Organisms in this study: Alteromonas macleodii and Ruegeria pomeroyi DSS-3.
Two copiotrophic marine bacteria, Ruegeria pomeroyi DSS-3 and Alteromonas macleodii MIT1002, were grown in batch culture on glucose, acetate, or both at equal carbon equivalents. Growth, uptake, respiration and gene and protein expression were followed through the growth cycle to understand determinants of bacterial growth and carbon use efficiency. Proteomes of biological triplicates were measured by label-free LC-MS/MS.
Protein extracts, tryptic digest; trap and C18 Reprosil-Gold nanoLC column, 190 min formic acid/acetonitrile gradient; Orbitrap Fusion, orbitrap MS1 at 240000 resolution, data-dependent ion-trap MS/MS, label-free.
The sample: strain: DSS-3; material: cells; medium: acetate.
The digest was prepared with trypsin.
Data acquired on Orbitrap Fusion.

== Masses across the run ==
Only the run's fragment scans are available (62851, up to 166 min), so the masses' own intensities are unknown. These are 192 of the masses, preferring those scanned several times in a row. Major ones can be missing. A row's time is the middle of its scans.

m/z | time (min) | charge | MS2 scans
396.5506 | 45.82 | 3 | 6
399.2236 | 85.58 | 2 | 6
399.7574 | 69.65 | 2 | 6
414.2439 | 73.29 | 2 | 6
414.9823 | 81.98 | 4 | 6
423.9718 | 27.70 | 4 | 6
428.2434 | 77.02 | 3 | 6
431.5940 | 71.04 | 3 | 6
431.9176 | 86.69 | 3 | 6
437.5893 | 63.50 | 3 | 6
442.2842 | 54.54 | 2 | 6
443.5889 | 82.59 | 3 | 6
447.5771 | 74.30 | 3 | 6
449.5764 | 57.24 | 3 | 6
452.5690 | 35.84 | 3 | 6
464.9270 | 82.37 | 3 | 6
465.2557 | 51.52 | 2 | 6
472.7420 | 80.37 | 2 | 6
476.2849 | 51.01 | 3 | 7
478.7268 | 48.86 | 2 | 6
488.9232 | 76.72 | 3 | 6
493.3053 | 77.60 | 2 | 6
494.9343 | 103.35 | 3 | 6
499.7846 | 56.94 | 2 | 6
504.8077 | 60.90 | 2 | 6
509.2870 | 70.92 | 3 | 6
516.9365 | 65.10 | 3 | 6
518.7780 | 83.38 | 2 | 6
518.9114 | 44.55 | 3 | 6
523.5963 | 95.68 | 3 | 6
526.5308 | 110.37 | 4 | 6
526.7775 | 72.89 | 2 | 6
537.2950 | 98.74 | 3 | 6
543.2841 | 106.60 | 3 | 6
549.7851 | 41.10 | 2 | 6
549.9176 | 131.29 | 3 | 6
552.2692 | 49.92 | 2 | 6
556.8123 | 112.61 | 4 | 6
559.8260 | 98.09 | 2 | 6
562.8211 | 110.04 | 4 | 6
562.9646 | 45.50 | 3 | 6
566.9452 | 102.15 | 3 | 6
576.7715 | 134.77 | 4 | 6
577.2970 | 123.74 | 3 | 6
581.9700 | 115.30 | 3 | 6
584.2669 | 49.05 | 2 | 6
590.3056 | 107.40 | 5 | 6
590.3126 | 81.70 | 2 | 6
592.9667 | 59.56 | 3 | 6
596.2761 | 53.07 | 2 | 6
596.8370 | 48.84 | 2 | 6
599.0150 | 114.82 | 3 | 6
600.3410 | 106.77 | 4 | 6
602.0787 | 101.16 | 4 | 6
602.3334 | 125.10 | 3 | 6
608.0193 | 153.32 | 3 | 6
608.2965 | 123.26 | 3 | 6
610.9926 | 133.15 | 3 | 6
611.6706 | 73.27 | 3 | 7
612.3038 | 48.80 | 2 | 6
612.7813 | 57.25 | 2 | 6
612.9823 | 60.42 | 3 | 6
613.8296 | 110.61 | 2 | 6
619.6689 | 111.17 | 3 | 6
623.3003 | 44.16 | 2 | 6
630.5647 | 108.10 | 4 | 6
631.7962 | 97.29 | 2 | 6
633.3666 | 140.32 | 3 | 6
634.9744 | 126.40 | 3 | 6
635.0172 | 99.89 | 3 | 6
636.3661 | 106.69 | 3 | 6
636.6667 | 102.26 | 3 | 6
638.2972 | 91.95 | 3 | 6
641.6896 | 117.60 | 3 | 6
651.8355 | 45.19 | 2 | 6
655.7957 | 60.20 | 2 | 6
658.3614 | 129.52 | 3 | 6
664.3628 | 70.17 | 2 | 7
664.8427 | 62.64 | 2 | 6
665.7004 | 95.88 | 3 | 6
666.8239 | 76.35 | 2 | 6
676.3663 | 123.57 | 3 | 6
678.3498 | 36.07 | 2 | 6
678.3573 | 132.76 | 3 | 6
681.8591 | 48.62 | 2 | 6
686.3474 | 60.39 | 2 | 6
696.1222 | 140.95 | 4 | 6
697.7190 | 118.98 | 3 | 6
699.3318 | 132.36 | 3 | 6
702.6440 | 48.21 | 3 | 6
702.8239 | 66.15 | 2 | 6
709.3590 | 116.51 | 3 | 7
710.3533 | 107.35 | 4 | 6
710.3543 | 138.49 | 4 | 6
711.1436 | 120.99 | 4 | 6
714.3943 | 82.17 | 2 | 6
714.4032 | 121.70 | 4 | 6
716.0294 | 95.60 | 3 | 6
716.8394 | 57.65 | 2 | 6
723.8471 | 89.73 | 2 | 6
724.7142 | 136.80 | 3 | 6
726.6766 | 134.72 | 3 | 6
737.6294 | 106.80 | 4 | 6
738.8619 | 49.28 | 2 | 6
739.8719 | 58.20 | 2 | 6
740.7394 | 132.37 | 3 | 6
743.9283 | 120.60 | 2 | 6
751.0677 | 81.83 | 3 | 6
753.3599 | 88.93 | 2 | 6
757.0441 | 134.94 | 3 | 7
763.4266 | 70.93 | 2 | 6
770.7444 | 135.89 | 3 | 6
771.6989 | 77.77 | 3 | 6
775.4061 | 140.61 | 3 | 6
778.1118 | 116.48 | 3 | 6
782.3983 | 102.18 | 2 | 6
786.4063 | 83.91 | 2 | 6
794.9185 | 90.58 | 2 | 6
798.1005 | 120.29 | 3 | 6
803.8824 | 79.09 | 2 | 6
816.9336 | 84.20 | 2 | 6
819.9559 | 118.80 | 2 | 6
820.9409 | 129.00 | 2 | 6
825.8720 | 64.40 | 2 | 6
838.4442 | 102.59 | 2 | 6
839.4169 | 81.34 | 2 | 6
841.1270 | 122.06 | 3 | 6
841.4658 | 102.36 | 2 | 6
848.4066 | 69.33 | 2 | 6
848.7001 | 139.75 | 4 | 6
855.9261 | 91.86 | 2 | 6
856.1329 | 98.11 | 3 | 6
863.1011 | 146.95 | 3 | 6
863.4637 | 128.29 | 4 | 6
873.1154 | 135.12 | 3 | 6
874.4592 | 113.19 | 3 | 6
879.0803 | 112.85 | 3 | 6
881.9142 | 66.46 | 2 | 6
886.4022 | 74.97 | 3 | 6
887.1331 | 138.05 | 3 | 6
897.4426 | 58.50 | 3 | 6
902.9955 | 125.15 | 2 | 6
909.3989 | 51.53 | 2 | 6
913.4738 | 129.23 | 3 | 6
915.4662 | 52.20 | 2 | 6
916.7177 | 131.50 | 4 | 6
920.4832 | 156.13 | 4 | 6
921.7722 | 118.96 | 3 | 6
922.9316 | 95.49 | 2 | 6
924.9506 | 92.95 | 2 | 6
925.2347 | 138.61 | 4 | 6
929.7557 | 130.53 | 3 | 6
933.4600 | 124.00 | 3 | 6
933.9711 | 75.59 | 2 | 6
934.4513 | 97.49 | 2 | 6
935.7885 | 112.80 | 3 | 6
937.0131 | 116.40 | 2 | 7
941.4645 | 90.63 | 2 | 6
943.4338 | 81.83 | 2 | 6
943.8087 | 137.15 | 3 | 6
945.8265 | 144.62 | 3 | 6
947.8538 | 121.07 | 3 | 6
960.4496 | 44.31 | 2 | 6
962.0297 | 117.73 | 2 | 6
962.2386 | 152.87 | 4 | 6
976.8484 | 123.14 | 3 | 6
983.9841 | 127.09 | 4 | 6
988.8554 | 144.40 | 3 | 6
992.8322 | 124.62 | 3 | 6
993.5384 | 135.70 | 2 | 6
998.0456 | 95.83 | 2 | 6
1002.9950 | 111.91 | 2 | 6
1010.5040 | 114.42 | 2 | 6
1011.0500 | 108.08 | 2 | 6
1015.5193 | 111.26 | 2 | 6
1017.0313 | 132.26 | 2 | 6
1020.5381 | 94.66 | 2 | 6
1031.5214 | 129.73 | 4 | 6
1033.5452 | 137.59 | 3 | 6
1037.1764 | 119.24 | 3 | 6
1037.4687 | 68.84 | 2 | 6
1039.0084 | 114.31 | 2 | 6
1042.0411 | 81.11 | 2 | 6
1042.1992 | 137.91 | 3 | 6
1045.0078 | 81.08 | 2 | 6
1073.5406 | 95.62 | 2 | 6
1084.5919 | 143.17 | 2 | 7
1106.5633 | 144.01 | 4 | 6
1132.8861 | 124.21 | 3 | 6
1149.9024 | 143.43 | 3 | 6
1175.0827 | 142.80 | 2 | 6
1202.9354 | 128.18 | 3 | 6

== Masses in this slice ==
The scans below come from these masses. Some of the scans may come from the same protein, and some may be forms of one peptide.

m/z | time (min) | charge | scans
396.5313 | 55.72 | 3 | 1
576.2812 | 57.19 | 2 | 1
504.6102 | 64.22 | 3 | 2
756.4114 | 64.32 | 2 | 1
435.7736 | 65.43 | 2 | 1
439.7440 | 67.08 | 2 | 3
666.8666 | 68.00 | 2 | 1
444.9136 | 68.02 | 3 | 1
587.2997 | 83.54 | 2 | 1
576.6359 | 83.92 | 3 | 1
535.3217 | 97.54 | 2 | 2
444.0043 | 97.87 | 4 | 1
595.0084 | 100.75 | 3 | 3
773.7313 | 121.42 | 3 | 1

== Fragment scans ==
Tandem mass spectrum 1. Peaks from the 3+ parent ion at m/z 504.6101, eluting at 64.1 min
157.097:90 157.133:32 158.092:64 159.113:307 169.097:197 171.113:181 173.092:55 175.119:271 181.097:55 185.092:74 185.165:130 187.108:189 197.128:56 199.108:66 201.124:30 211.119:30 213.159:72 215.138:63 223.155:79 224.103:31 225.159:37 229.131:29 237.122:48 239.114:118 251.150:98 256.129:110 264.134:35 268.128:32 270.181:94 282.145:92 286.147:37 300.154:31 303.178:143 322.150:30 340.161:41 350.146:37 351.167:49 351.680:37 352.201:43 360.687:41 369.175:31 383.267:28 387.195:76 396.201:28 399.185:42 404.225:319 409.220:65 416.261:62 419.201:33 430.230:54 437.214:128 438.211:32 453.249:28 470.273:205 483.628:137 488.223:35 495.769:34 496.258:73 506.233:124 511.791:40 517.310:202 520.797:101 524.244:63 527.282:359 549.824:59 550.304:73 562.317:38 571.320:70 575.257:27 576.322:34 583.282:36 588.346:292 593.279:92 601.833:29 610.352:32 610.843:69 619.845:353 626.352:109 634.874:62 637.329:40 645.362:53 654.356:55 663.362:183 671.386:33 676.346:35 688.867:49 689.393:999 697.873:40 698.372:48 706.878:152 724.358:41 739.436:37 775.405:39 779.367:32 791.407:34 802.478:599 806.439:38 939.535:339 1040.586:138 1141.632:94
Shortlist:
1. VSSPTTHITALTGAR (secure, 99%)
Source protein: Uncharacterized protein (SPO1221, Q5LU37)
Peaks accounted for: internal SP-CO at 157.097, y1-NH3 at 158.092, a2 at 159.113, b2-H2O at 169.097, internal PT-CO at 171.113, internal TA at 173.092, y1 at 175.119, internal PT-H2O at 181.097, internal SP at 185.092, b2 at 187.108, internal IT-H2O at 197.128, internal PT at 199.108, internal TH-CO at 211.119, internal IT at 215.138, internal HI-CO at 223.155, y2-NH3 at 229.131, internal TH at 239.114, internal HI at 251.150, b3-H2O at 256.129, internal PTT-H2O at 282.145, internal PTT at 300.154, y3 at 303.178, internal TTH-H2O at 322.150, internal TTH at 340.161, y4-NH3 at 387.195, y4 at 404.225, internal PTTH at 437.214, internal TTHI at 453.249, y9²⁺ at 470.273, y10-H2O²⁺ at 511.791, y5 at 517.310, y10²⁺ at 520.797, y11-H2O²⁺ at 562.317, y11²⁺ at 571.320, y6 at 588.346, y12-H2O²⁺ at 610.843, y12²⁺ at 619.845, y13-H2O²⁺ at 654.356, y13²⁺ at 663.362, y7-H2O at 671.386, y7 at 689.393, y14-H2O²⁺ at 697.873, y14-H2O²⁺ isotope at 698.372, y14²⁺ at 706.878, y8 at 802.478, y9 at 939.535, y10 at 1040.586, y11 at 1141.632

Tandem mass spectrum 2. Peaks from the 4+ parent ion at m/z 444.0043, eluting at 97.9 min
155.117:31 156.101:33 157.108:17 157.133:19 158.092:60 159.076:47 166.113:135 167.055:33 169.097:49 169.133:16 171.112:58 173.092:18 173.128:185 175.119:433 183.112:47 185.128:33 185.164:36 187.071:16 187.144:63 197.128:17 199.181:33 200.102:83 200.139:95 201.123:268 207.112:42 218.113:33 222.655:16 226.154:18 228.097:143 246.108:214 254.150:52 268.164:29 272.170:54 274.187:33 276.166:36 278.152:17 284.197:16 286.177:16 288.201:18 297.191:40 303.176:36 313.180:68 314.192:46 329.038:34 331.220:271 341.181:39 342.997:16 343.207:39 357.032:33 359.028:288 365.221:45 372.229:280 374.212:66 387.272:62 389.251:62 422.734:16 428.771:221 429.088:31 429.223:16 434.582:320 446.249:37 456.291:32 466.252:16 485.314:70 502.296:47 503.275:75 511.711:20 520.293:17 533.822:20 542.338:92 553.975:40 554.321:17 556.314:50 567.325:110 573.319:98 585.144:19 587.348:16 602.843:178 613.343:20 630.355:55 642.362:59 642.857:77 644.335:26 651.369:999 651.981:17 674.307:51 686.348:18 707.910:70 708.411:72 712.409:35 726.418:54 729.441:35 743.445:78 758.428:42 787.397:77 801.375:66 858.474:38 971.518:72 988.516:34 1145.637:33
Shortlist:
1. LSGTLPAKFEGLLDRR (secure, 99%)
Source protein: Uncharacterized protein (SPO1221, Q5LU37)
Peaks accounted for: y1-H2O at 157.108, y1-NH3 at 158.092, internal GT at 159.076, y2²⁺ at 166.113, internal PA at 169.097, internal GL at 171.112, a2 at 173.128, y1 at 175.119, b2-H2O at 183.112, internal EG at 187.071, internal AK at 200.139, b2 at 201.123, internal SGT-H2O at 228.097, internal SGT at 246.108, internal GLL at 284.197, internal PAK at 297.191, y2-NH3 at 314.192, y2 at 331.220, b4-H2O at 341.181, y6²⁺ at 365.221, y3-NH3 at 429.223, y11³⁺ at 434.582, y3 at 446.249, y8²⁺ at 503.275, y15³⁺ at 553.975, y9²⁺ at 567.325, y10²⁺ at 602.843, y11-H2O²⁺ at 642.362, y11-NH3²⁺ at 642.857, y11²⁺ at 651.369, y12²⁺ at 707.910, y12²⁺ isotope at 708.411, y6-NH3 at 712.409, y6 at 729.441, y13²⁺ at 758.428, y7 at 858.474, y8-NH3 at 988.516

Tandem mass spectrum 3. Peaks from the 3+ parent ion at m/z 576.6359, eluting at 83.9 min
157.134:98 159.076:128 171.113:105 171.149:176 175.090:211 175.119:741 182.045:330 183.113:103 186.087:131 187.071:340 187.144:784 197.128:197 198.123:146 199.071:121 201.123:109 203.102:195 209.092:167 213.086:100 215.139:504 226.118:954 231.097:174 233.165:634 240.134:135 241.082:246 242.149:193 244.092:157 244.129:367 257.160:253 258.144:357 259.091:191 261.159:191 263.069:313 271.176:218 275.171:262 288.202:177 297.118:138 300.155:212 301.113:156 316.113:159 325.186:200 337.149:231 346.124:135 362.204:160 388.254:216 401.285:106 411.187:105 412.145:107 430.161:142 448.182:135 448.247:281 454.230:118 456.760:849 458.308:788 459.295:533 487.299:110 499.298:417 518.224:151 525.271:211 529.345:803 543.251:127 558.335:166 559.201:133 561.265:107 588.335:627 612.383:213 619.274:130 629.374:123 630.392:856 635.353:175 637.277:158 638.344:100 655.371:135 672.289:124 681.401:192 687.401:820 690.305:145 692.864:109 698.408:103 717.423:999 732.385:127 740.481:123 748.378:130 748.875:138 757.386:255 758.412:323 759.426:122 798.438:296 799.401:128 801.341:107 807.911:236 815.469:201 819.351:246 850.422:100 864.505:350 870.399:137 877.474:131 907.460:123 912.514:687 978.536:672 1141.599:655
Shortlist:
1. ITEDKYNFSTAGIIR (secure, 99%)
Source protein: Uncharacterized protein (SPO1221, Q5LU37)
Peaks accounted for: y1 at 175.119, a2 at 187.144, b2-H2O at 197.128, b2 at 215.139, internal AGI at 242.149, y2-NH3 at 271.176, y2 at 288.202, internal TED at 346.124, y3 at 401.285, y4 at 458.308, y5 at 529.345, y6-H2O at 612.383, y6 at 630.392, y11²⁺ at 635.353, y12²⁺ at 692.864, y7 at 717.423, y13-H2O²⁺ at 748.378, y13-NH3²⁺ at 748.875, y13²⁺ at 757.386, y14-NH3²⁺ at 799.401, y14²⁺ at 807.911, y9 at 978.536, y10 at 1141.599
Looks chimeric with: LFGGGEEEPQVEALQK [z=3] - b2 at 261.159, y2 at 275.171, y3 at 388.254, y4 at 459.295, b6 at 561.265, y5 at 588.335, y6 at 687.401, b7 at 690.305, b8 at 819.351, y8 at 912.514

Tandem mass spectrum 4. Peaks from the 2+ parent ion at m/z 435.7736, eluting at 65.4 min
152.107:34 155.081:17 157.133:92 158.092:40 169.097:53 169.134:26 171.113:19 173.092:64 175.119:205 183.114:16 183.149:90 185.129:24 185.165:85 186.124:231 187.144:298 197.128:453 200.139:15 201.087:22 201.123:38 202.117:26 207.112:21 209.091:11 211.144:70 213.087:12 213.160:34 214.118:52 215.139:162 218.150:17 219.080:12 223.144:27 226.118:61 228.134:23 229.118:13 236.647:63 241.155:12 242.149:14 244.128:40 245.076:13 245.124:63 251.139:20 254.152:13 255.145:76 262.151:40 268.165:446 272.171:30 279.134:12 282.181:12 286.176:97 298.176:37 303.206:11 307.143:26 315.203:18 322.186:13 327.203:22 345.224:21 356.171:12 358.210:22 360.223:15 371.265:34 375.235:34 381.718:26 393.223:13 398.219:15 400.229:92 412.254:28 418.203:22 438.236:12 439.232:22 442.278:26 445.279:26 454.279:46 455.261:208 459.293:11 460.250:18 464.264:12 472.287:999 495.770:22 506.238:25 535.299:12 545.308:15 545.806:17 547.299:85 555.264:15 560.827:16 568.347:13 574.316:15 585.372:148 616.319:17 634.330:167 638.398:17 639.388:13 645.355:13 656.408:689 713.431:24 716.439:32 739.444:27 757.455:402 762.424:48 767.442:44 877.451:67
Shortlist:
1. ITAIPLSR (secure, 99%)
Source protein: Uncharacterized protein (SPO1221, Q5LU37)
Peaks accounted for: internal TA-H2O at 155.081, internal AI-CO at 157.133, y1-NH3 at 158.092, internal TA at 173.092, y1 at 175.119, internal LS-H2O at 183.114, internal IP-CO at 183.149, internal AI at 185.129, a2 at 187.144, b2-H2O at 197.128, internal LS at 201.123, internal IP at 211.144, b2 at 215.139, y4-NH3²⁺ at 228.134, y4²⁺ at 236.647, y2-NH3 at 245.124, y2 at 262.151, b3-H2O at 268.165, internal AIP at 282.181, b3 at 286.176, internal PLS at 298.176, y3-NH3 at 358.210, y3 at 375.235, y4-H2O at 454.279, y4-NH3 at 455.261, y4 at 472.287, y5-NH3 at 568.347, y5 at 585.372, y6-H2O at 638.398, y6-NH3 at 639.388, y6 at 656.408, y7-H2O at 739.444, y7 at 757.455
Looks chimeric with: NVVLDKSFGAPR [z=3] - b2 at 214.118, y2 at 272.171, y4 at 400.229, y5 at 547.299, y6 at 634.330, y7 at 762.424, y8 at 877.451

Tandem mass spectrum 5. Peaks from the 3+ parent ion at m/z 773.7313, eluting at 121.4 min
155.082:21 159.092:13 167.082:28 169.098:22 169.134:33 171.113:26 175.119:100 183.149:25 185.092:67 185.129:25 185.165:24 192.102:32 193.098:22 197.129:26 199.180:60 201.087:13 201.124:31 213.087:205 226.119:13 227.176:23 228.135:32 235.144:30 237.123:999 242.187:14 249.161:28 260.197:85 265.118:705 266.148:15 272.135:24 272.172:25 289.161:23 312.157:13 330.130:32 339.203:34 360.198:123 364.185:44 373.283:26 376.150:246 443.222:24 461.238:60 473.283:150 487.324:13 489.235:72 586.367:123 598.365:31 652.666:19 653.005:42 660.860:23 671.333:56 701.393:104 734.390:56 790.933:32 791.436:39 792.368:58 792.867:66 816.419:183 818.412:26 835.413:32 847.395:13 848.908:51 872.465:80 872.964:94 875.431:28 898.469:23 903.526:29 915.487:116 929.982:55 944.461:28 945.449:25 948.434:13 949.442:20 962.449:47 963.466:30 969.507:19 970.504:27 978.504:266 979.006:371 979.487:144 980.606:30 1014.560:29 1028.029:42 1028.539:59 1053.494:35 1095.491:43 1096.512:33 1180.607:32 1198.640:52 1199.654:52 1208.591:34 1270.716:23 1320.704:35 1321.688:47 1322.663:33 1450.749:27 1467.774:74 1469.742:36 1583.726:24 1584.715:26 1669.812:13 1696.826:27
Shortlist:
1. TYVPDYIFTC(cam)RPATFNLLK (secure, 99%)
Source protein: Uncharacterized protein (SPO1221, Q5LU37)
Peaks accounted for: internal PA at 169.098, internal VP-CO at 169.134, internal PD-CO at 185.092, internal VP at 197.129, internal LL-CO at 199.180, internal PD at 213.087, internal LL at 227.176, internal NL at 228.135, a2 at 237.123, y2-H2O at 242.187, y2 at 260.197, b2 at 265.118, internal VPD at 312.157, b3 at 364.185, y3 at 373.283, internal PDY at 376.150, b4-H2O at 443.222, b4 at 461.238, y4 at 487.324, internal PDYI at 489.235, y11²⁺ at 660.860, y12²⁺ at 734.390, y13²⁺ at 790.933, y13²⁺ isotope at 791.436, y14²⁺ at 872.465, y14²⁺ isotope at 872.964, y8 at 903.526, y15²⁺ at 929.982, y16-H2O²⁺ at 969.507, y16²⁺ at 978.504, y16²⁺ isotope at 979.006, y17²⁺ at 1028.029, y17²⁺ isotope at 1028.539, y11 at 1320.704, y12-NH3 at 1450.749, y12 at 1467.774

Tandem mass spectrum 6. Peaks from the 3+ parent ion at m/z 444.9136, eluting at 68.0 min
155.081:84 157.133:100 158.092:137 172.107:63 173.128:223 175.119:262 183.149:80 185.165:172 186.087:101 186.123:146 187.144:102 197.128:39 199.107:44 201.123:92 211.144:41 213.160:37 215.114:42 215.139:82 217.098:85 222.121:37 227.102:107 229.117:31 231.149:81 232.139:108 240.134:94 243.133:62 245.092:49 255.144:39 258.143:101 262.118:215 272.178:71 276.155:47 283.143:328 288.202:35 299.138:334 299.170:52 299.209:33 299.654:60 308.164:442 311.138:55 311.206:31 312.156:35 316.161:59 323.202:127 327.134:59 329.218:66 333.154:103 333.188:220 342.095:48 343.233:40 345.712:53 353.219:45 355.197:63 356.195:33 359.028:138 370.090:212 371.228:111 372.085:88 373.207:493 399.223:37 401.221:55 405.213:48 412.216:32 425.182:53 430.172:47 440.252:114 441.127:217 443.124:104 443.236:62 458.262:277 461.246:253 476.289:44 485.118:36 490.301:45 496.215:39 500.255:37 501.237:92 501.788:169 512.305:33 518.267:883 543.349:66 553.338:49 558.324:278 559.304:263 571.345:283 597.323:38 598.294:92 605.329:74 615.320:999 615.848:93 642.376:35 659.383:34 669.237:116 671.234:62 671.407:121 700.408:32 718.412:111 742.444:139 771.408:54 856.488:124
Shortlist:
1. SLKEIFPGQTGR (secure, 99%)
Source protein: Uncharacterized protein (SPO1221, Q5LU37)
Peaks accounted for: internal PG at 155.081, y1-NH3 at 158.092, a2 at 173.128, y1 at 175.119, internal GQ at 186.087, b2 at 201.123, y2-NH3 at 215.114, internal EI-CO at 215.139, y4-H2O²⁺ at 222.121, y2 at 232.139, internal KE-H2O at 240.134, internal EI at 243.133, internal KE at 258.143, y6-NH3²⁺ at 299.654, y6²⁺ at 308.164, b3-H2O at 311.206, y3-NH3 at 316.161, b3 at 329.218, y3 at 333.188, internal LKE-H2O at 353.219, internal LKE at 371.228, b4-H2O at 440.252, y4-H2O at 443.236, b4 at 458.262, y4 at 461.246, y5-H2O at 500.255, y5-NH3 at 501.237, y5 at 518.267, a5 at 543.349, b5-H2O at 553.338, b5 at 571.345, y6-NH3 at 598.294, y6 at 615.320, b6-H2O at 700.408, b6 at 718.412
Looks chimeric with: YYFNAIGKPEK [z=3] - y2 at 276.155, b2 at 327.134, y3 at 373.207, y5 at 558.324, y6 at 671.407, y7 at 742.444, y8 at 856.488

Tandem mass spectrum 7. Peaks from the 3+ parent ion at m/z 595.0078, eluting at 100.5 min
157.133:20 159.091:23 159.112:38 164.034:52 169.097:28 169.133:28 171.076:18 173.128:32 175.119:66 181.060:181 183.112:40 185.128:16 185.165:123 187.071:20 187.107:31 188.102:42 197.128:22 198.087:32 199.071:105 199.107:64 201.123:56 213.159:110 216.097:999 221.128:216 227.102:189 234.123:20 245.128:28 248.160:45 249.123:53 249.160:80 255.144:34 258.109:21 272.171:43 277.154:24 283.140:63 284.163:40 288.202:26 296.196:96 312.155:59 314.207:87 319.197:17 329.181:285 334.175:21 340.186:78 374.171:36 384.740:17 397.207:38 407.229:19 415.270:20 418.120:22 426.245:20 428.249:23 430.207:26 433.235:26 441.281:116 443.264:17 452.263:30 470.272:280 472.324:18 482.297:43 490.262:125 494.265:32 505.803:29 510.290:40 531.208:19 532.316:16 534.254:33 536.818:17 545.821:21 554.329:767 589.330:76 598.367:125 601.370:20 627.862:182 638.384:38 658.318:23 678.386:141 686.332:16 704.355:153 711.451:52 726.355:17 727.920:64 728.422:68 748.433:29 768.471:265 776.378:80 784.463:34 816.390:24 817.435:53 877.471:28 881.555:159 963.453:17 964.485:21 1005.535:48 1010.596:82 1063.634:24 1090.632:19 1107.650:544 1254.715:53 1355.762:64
Shortlist:
1. SQLVTFPELGLKPTPR (secure, 99%)
Source protein: Uncharacterized protein (SPO1221, Q5LU37)
Peaks accounted for: internal VT-CO at 173.128, y1 at 175.119, internal VT-H2O at 183.112, internal LV-CO at 185.165, a2 at 188.102, b2-H2O at 198.087, b2-NH3 at 199.071, internal PT at 199.107, internal VT at 201.123, internal LV at 213.159, b2 at 216.097, internal TF-CO at 221.128, internal PE at 227.102, internal FP at 245.128, internal TF at 249.123, y2-NH3 at 255.144, y2 at 272.171, internal LVT-H2O at 296.196, b3-NH3 at 312.155, internal LVT at 314.207, b3 at 329.181, internal PEL at 340.186, internal FPE at 374.171, y7²⁺ at 384.740, internal PELG at 397.207, b4 at 428.249, y8²⁺ at 441.281, y4-H2O at 452.263, y4 at 470.272, y9²⁺ at 505.803, internal PELGL at 510.290, y10²⁺ at 554.329, parent-NH3³⁺ at 589.330, y5 at 598.367, y11²⁺ at 627.862, internal PELGLK at 638.384, y12²⁺ at 678.386, y6 at 711.451, y13²⁺ at 727.920, y13²⁺ isotope at 728.422, y7 at 768.471, y14²⁺ at 784.463, y8 at 881.555, y9 at 1010.596, y10-NH3 at 1090.632, y10 at 1107.650, y11 at 1254.715, y12 at 1355.762
Looks chimeric with: LYGAEPANFLDVGGGATK [z=3] - y2 at 248.160, b2 at 277.154, y3 at 319.197, b3 at 334.175, y6 at 490.262, b5 at 534.254, y8 at 704.355, b8 at 816.390, y9 at 817.435, b9 at 963.453

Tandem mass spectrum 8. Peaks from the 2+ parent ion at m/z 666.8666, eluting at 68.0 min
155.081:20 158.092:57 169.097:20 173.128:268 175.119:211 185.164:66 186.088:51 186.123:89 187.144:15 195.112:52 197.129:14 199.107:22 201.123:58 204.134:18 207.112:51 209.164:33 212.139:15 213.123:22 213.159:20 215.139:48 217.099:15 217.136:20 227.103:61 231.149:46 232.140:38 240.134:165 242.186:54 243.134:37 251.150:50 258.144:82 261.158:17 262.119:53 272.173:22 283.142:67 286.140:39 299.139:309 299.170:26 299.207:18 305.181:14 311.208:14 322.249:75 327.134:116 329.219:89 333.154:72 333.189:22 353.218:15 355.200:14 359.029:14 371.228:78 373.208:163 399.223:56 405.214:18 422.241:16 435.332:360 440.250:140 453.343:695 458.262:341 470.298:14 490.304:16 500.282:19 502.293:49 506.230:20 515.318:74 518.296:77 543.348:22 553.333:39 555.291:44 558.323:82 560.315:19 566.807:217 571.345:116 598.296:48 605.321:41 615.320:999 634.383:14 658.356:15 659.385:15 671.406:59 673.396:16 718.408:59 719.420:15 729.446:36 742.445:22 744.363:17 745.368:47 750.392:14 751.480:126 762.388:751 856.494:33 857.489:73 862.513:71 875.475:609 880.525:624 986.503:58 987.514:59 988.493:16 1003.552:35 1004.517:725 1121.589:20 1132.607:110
The same neutral mass as scan 6, at another charge and at about the same time. Shared peaks include scan 6's b3, b4, b5, b6, y1, y2, y3 and y6.
Shortlist:
1. SLKEIFPGQTGR (secure, 99%)
Source protein: Uncharacterized protein (SPO1221, Q5LU37)
Peaks accounted for: internal PG at 155.081, y1-NH3 at 158.092, a2 at 173.128, y1 at 175.119, internal GQ at 186.088, b2 at 201.123, internal EI-CO at 215.139, y2 at 232.140, internal KE-H2O at 240.134, internal LK at 242.186, internal EI at 243.134, internal KE at 258.144, internal IF at 261.158, internal PGQ at 283.142, b3-H2O at 311.208, b3 at 329.219, y3 at 333.189, internal LKE-H2O at 353.218, internal LKE at 371.228, b4-H2O at 440.250, b4 at 458.262, internal KEIF at 518.296, a5 at 543.348, b5-H2O at 553.333, y10²⁺ at 566.807, b5 at 571.345, y6-NH3 at 598.296, y6 at 615.320, parent-NH3²⁺ at 658.356, b6 at 718.408, y7-NH3 at 745.368, y7 at 762.388, y8 at 875.475, y9-H2O at 986.503, y9-H2O isotope at 987.514, y9 at 1004.517, y10 at 1132.607
Looks chimeric with: YYFNAIGKPEK [z=2] - b2 at 327.134, y3 at 373.208, y5 at 558.323, y6 at 671.406, y7 at 742.445, y8 at 856.494, y9 at 1003.552

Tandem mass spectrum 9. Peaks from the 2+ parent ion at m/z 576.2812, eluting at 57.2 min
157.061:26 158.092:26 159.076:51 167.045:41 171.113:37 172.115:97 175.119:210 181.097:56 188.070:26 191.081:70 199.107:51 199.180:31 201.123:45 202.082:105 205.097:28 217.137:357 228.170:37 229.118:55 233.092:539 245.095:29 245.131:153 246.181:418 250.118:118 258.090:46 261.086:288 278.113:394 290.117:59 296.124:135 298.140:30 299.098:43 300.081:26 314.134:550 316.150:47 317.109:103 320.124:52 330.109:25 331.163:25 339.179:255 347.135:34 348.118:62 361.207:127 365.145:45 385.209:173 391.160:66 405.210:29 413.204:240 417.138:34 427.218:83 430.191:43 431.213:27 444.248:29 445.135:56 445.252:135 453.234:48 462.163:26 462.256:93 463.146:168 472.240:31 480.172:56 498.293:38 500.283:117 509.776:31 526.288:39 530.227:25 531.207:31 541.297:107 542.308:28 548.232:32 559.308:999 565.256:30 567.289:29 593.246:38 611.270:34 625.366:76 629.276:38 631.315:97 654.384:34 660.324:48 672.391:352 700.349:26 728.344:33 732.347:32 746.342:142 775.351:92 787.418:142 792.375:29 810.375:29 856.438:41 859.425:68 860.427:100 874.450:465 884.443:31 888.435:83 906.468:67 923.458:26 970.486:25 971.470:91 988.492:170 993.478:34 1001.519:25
Shortlist:
1. YNSDLPTDVK (secure, 99%)
Source protein: Uncharacterized protein (SPO1221, Q5LU37)
Peaks accounted for: internal PT-CO at 171.113, internal PT-H2O at 181.097, internal PT at 199.107, internal DL-CO at 201.123, internal NS at 202.082, y2-H2O at 228.170, internal DL at 229.118, y2 at 246.181, a2 at 250.118, b2-NH3 at 261.086, b2 at 278.113, internal PTD-H2O at 296.124, internal SDL-H2O at 298.140, internal NSD-H2O at 299.098, internal PTD at 314.134, internal SDL at 316.150, internal NSD at 317.109, b3-H2O at 347.135, b3-NH3 at 348.118, y3 at 361.207, b3 at 365.145, y7-H2O²⁺ at 385.209, internal SDLP at 413.204, internal DLPT at 427.218, internal NSDL at 430.191, y4-H2O at 444.248, b4-H2O at 462.163, y4 at 462.256, b4-NH3 at 463.146, b4 at 480.172, y5-H2O at 541.297, y5 at 559.308, y6-H2O at 654.384, y6 at 672.391, y7 at 787.418, y8-H2O at 856.438, y8 at 874.450, y9-H2O at 970.486, y9-NH3 at 971.470, y9 at 988.492
Looks chimeric with: TGMLDADGNVR [z=2] - b2 at 159.076, y1 at 175.119, b3 at 290.117, y4 at 445.252, y6 at 631.315, y7 at 746.342, y8 at 859.425

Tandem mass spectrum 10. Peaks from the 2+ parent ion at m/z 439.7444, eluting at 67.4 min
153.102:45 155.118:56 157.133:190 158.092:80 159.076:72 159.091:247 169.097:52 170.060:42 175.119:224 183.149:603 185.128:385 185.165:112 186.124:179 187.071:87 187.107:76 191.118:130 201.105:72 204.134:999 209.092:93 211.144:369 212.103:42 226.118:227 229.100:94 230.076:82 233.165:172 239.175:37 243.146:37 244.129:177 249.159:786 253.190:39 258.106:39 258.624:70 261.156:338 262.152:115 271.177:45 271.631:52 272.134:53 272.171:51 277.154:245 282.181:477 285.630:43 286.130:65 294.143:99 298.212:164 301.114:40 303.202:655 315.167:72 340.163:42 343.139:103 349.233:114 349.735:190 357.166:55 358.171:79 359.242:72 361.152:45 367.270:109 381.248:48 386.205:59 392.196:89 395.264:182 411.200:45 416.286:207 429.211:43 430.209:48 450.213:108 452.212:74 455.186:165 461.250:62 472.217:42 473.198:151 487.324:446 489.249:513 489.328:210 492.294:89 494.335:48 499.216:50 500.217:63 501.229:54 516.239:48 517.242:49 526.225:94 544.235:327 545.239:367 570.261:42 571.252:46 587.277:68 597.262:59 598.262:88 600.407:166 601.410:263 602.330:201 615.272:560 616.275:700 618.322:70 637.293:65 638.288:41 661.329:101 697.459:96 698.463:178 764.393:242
Shortlist:
1. YIIPMNK (secure, 98%)
Source protein: Uncharacterized protein (SPO1221, Q5LU37)
Peaks accounted for: y2-H2O at 243.146, y2-NH3 at 244.129, a2 at 249.159, y2 at 261.156, b2 at 277.154, y3 at 392.196, y4-NH3 at 472.217, y4 at 489.249, y5 at 602.330

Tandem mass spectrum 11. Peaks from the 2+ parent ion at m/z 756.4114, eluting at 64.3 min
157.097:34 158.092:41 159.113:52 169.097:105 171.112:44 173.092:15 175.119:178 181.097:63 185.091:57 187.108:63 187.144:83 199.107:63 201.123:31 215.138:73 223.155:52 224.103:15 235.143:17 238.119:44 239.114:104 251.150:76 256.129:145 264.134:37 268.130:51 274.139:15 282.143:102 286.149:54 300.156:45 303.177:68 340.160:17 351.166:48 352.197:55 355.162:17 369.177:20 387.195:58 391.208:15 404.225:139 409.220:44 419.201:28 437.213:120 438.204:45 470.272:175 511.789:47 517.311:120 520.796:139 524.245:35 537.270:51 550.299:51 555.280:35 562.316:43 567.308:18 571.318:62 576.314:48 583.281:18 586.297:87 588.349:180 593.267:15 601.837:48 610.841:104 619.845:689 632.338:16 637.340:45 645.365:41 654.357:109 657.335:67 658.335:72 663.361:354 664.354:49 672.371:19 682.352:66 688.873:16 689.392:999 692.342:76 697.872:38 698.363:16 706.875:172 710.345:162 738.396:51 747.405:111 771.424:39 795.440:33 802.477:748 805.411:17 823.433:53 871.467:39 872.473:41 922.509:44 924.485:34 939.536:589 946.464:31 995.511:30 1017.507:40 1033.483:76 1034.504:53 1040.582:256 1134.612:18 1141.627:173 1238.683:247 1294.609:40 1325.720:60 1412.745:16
The same neutral mass as scan 1, in a different charge state and at about the same time. Recurring here: that scan's y9²⁺, y10, y10²⁺, y11, y11²⁺, y12²⁺, y13²⁺ and y14²⁺.
Shortlist:
1. VSSPTTHITALTGAR (secure, 99%)
Source protein: Uncharacterized protein (SPO1221, Q5LU37)
Peaks accounted for: internal SP-CO at 157.097, y1-NH3 at 158.092, a2 at 159.113, b2-H2O at 169.097, internal PT-CO at 171.112, internal TA at 173.092, y1 at 175.119, internal PT-H2O at 181.097, internal SP at 185.091, b2 at 187.108, internal IT-CO at 187.144, internal PT at 199.107, internal IT at 215.138, internal HI-CO at 223.155, internal TH at 239.114, internal HI at 251.150, b3-H2O at 256.129, b3 at 274.139, internal PTT-H2O at 282.143, y3-NH3 at 286.149, internal PTT at 300.156, y3 at 303.177, internal TTH at 340.160, internal THI at 352.197, y4-NH3 at 387.195, y4 at 404.225, internal PTTH at 437.213, y9²⁺ at 470.272, y10-H2O²⁺ at 511.789, y5 at 517.311, y10²⁺ at 520.796, internal PTTHI at 550.299, b6-H2O at 555.280, y11-H2O²⁺ at 562.316, y11²⁺ at 571.318, y6 at 588.349, y12-H2O²⁺ at 610.841, y12²⁺ at 619.845, y13-H2O²⁺ at 654.357, y13²⁺ at 663.361, y7-NH3 at 672.371, a7 at 682.352, y7 at 689.392, y14-H2O²⁺ at 697.872, y14-NH3²⁺ at 698.363, y14²⁺ at 706.875, b7 at 710.345, parent-H2O²⁺ at 747.405, y8 at 802.477, b8-H2O at 805.411, b8 at 823.433, y9-NH3 at 922.509, b9 at 924.485, y9 at 939.536, b10 at 995.511, y10 at 1040.582, y11 at 1141.627, y12 at 1238.683, y13 at 1325.720, y14 at 1412.745

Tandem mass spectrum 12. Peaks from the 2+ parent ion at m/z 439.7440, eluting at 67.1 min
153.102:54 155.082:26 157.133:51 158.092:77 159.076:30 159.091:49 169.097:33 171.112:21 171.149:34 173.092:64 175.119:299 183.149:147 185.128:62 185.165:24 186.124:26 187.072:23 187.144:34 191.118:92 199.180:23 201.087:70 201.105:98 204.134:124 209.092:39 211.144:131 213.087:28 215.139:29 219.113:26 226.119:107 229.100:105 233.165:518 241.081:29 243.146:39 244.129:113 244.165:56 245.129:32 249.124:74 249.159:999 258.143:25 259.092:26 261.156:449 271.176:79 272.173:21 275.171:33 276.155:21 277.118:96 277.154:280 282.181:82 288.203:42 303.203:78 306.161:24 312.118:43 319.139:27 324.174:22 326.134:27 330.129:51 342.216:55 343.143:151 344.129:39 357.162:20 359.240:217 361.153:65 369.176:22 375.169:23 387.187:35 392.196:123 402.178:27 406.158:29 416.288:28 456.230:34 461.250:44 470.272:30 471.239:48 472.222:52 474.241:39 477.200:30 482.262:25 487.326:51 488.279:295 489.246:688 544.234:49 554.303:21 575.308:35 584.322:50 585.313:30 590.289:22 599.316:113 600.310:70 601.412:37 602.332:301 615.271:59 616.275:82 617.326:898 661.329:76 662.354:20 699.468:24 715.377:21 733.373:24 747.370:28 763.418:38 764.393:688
Shortlist:
1. IFEEALR with an M+1 precursor (probable, 85%)
2. YIIPMNK (outside chance, 10%)
Peaks accounted for, taking the likeliest candidate: y1-NH3 at 158.092, y1 at 175.119, a2 at 233.165, b2-H2O at 243.146, b2 at 261.156, y2-NH3 at 271.176, y2 at 288.203, internal EEA-H2O at 312.118, internal EEA at 330.129, y3-NH3 at 342.216, y3 at 359.240, internal FEE at 406.158, y4-H2O at 470.272, internal FEEA at 477.200, y4 at 488.279, y5-H2O at 599.316, y5 at 617.326, y6-NH3 at 747.370, y6 at 764.393
Looks chimeric with: AFAEWGAK [z=2] - b2 at 219.113, y3 at 275.171, y4 at 461.250, y5 at 590.289, y6 at 661.329

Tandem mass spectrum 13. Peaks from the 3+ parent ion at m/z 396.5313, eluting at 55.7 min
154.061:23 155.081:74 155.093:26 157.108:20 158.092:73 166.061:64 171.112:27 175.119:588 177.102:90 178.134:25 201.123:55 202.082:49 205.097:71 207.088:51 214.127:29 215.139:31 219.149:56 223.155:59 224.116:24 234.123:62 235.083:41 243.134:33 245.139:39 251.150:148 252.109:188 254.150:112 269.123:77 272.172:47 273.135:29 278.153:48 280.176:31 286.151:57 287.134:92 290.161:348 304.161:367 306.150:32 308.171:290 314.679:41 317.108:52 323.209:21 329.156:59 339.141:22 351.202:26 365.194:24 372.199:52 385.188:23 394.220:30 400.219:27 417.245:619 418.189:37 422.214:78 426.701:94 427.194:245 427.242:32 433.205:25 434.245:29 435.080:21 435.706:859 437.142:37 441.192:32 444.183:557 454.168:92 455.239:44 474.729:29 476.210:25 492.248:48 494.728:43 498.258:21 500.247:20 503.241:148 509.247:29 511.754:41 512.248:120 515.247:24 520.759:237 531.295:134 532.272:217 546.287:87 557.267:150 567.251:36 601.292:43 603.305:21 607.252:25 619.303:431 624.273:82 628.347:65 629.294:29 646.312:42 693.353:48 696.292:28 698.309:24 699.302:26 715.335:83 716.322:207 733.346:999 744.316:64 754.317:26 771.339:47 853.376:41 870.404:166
Shortlist:
1. FGLHNSDIER (secure, 99%)
Source protein: Uncharacterized protein (SPO1221, Q5LU37)
Peaks accounted for: y1-H2O at 157.108, y1-NH3 at 158.092, internal GL at 171.112, y1 at 175.119, a2 at 177.102, internal NS at 202.082, b2 at 205.097, internal IE-CO at 215.139, internal LH-CO at 223.155, internal HN-CO at 224.116, internal IE at 243.134, internal LH at 251.150, internal HN at 252.109, y2-H2O at 286.151, y2-NH3 at 287.134, y2 at 304.161, internal GLH at 308.171, internal NSD at 317.108, internal HNS at 339.141, internal LHN at 365.194, y3-NH3 at 400.219, y3 at 417.245, internal GLHN at 422.214, y7-H2O²⁺ at 426.701, y7-NH3²⁺ at 427.194, a4 at 427.242, y7²⁺ at 435.706, internal HNSD at 454.168, b4 at 455.239, y8²⁺ at 492.248, y9-H2O²⁺ at 511.754, y9-NH3²⁺ at 512.248, y4-NH3 at 515.247, y9²⁺ at 520.759, y4 at 532.272, y5-H2O at 601.292, y5 at 619.303, y6-H2O at 715.335, y6-NH3 at 716.322, y6 at 733.346, b7-NH3 at 754.317, b7 at 771.339, y7-NH3 at 853.376, y7 at 870.404
Looks chimeric with: RGDDLPPGVMK [z=3] - y2 at 278.153, b3 at 329.156, y4 at 434.245, b4 at 444.183, y5 at 531.295, b5 at 557.267, y6 at 628.347

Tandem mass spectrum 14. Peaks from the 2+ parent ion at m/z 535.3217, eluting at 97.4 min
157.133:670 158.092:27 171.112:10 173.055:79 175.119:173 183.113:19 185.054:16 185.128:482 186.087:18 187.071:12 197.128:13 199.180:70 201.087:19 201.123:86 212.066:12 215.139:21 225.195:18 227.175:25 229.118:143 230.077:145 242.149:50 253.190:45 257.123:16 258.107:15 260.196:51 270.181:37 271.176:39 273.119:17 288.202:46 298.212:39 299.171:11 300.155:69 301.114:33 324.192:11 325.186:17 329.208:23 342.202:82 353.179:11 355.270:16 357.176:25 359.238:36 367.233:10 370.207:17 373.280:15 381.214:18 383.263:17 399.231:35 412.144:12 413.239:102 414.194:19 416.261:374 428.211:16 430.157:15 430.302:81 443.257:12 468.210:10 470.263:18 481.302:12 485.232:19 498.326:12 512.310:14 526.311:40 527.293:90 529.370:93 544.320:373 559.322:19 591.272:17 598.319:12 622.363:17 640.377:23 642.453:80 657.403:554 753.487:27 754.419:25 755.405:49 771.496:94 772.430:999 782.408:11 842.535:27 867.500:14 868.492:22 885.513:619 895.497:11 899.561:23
Shortlist:
1. ALIDLQGALR (secure, 99%)
Source protein: Uncharacterized protein (SPO1221, Q5LU37)
Peaks accounted for: a2 at 157.133, y1-NH3 at 158.092, y1 at 175.119, b2 at 185.128, internal QG at 186.087, internal LI-CO at 199.180, internal ID-CO at 201.123, internal LI at 227.175, internal ID at 229.118, internal LQ at 242.149, internal QGA at 257.123, y2-NH3 at 271.176, y2 at 288.202, b3 at 298.212, internal LQG at 299.171, y6²⁺ at 329.208, internal LID at 342.202, internal DLQ at 357.176, y3 at 359.238, internal LQGA at 370.207, y4-NH3 at 399.231, b4 at 413.239, internal DLQG at 414.194, y4 at 416.261, y8²⁺ at 443.257, internal IDLQ at 470.263, parent-H2O²⁺ at 526.311, y5-NH3 at 527.293, y5 at 544.320, y6-NH3 at 640.377, y6 at 657.403, y7-H2O at 754.419, y7-NH3 at 755.405, y7 at 772.430, y8-H2O at 867.500, y8-NH3 at 868.492, y8 at 885.513
Looks chimeric with: DGGAEIVGLLK [z=2] - b2 at 173.055, b3 at 230.077, y2 at 260.196, b4 at 301.114, y3 at 373.280, b5 at 430.157, y4 at 430.302, y5 at 529.370, y6 at 642.453, y7 at 771.496, y8 at 842.535

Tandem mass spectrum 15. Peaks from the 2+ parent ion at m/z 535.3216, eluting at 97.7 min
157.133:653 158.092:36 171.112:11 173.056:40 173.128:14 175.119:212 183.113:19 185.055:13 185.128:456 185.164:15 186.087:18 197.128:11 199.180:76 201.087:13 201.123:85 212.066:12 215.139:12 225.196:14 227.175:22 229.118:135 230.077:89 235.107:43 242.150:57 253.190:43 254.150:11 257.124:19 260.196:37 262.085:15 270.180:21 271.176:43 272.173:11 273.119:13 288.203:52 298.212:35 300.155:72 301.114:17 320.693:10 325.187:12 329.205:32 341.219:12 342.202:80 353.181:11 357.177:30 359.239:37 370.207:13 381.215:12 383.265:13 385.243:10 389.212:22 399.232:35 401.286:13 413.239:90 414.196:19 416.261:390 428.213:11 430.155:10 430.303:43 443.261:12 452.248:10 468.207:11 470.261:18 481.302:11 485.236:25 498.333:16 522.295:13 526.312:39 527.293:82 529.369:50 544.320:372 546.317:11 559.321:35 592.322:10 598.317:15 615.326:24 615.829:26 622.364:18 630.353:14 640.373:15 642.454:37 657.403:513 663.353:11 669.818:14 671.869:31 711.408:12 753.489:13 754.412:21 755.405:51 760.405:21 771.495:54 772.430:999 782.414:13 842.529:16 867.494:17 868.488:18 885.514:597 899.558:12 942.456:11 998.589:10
The same precursor as scan 14 and at about the same time. Recurring here: that scan's y3, y4, y5, y6, y6²⁺, y7, y8 and y8²⁺.
Shortlist:
1. ALIDLQGALR (secure, 99%)
Source protein: Uncharacterized protein (SPO1221, Q5LU37)
Peaks accounted for: a2 at 157.133, y1-NH3 at 158.092, y1 at 175.119, b2 at 185.128, internal QG at 186.087, internal LI-CO at 199.180, internal ID-CO at 201.123, internal LI at 227.175, internal ID at 229.118, internal LQ at 242.150, internal QGA at 257.124, y2-NH3 at 271.176, y2 at 288.203, b3 at 298.212, y6-NH3²⁺ at 320.693, y6²⁺ at 329.205, internal LID at 342.202, internal DLQ at 357.177, y3 at 359.239, internal LQGA at 370.207, a4 at 385.243, y4-NH3 at 399.232, b4 at 413.239, internal DLQG at 414.196, y4 at 416.261, y8²⁺ at 443.261, internal IDLQ at 470.261, parent-H2O²⁺ at 526.312, y5-NH3 at 527.293, y5 at 544.320, y6-NH3 at 640.373, y6 at 657.403, b7 at 711.408, y7-NH3 at 755.405, y7 at 772.430, y8-NH3 at 868.488, y8 at 885.514, y9 at 998.589
Looks chimeric with: DGGAEIVGLLK [z=2] - b2 at 173.056, b3 at 230.077, y2 at 260.196, b4 at 301.114, b5 at 430.155, y4 at 430.303, y5 at 529.369, y6 at 642.454, y7 at 771.495, y8 at 842.529, y9 at 899.558

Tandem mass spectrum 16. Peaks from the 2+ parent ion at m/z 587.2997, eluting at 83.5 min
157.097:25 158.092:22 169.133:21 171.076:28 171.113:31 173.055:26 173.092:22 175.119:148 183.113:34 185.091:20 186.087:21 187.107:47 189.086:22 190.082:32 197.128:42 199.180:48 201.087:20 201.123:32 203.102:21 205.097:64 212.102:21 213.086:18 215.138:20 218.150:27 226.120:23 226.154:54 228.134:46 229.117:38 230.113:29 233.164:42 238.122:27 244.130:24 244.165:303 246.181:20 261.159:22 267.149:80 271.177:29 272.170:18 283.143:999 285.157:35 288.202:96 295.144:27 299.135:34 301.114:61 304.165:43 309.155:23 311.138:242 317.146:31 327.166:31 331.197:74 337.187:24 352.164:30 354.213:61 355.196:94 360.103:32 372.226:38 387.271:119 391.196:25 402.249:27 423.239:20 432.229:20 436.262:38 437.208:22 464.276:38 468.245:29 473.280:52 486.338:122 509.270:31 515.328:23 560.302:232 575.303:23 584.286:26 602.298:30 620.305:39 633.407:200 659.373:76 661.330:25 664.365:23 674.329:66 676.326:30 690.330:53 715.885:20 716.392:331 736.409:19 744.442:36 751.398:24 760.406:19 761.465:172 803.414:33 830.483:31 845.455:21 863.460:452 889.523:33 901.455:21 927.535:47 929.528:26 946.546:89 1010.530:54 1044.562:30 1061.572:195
Shortlist:
1. YFFGVSTQPK (secure, 99%)
Source protein: Uncharacterized protein (SPO1221, Q5LU37)
Peaks accounted for: internal GV at 157.097, internal ST-H2O at 171.076, internal VS at 187.107, internal ST at 189.086, internal FG at 205.097, internal TQ-H2O at 212.102, internal QP at 226.120, y2-H2O at 226.154, internal TQ at 230.113, internal GVS at 244.130, y2 at 244.165, internal FF-CO at 267.149, a2 at 283.143, internal FF at 295.144, internal STQ-H2O at 299.135, internal FGV at 304.165, internal TQP-H2O at 309.155, b2 at 311.138, internal STQ at 317.146, internal TQP at 327.166, internal FFG at 352.164, y3-H2O at 354.213, y3-NH3 at 355.196, y3 at 372.226, internal FGVS at 391.196, y8²⁺ at 432.229, y5 at 560.302, y6 at 659.373, y7 at 716.392, y8-H2O at 845.455, y8 at 863.460, y9 at 1010.530

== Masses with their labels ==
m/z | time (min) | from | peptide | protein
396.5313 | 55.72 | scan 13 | FGLHNSDIER | Uncharacterized protein (Q5LU37)
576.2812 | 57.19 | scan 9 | YNSDLPTDVK | Uncharacterized protein (Q5LU37)
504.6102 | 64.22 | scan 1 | VSSPTTHITALTGAR | Uncharacterized protein (Q5LU37)
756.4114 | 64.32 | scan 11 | VSSPTTHITALTGAR | Uncharacterized protein (Q5LU37)
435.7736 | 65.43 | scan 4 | ITAIPLSR | Uncharacterized protein (Q5LU37)
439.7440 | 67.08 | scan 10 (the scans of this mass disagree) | YIIPMNK | Uncharacterized protein (Q5LU37)
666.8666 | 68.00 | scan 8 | SLKEIFPGQTGR | Uncharacterized protein (Q5LU37)
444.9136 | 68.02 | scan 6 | SLKEIFPGQTGR | Uncharacterized protein (Q5LU37)
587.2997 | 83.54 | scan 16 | YFFGVSTQPK | Uncharacterized protein (Q5LU37)
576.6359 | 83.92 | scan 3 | ITEDKYNFSTAGIIR | Uncharacterized protein (Q5LU37)
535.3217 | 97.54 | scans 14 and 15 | ALIDLQGALR | Uncharacterized protein (Q5LU37)
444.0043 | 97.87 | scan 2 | LSGTLPAKFEGLLDRR | Uncharacterized protein (Q5LU37)
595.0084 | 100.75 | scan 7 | SQLVTFPELGLKPTPR | Uncharacterized protein (Q5LU37)
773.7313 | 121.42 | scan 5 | TYVPDYIFTC(cam)RPATFNLLK | Uncharacterized protein (Q5LU37)

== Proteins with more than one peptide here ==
- Scans 1, 2, 3, 4, 5, 6, 7, 8, 9, 10, 11, 13, 14, 15 and 16: 12 peptides of Uncharacterized protein (SPO1221, Q5LU37). These scans cover residues 19-34, 73-87, 97-106, 109-120, 184-199, 220-229, 268-286, 377-386, 403-417, 467-474, 521-527 and 636-645 of its 660 residues.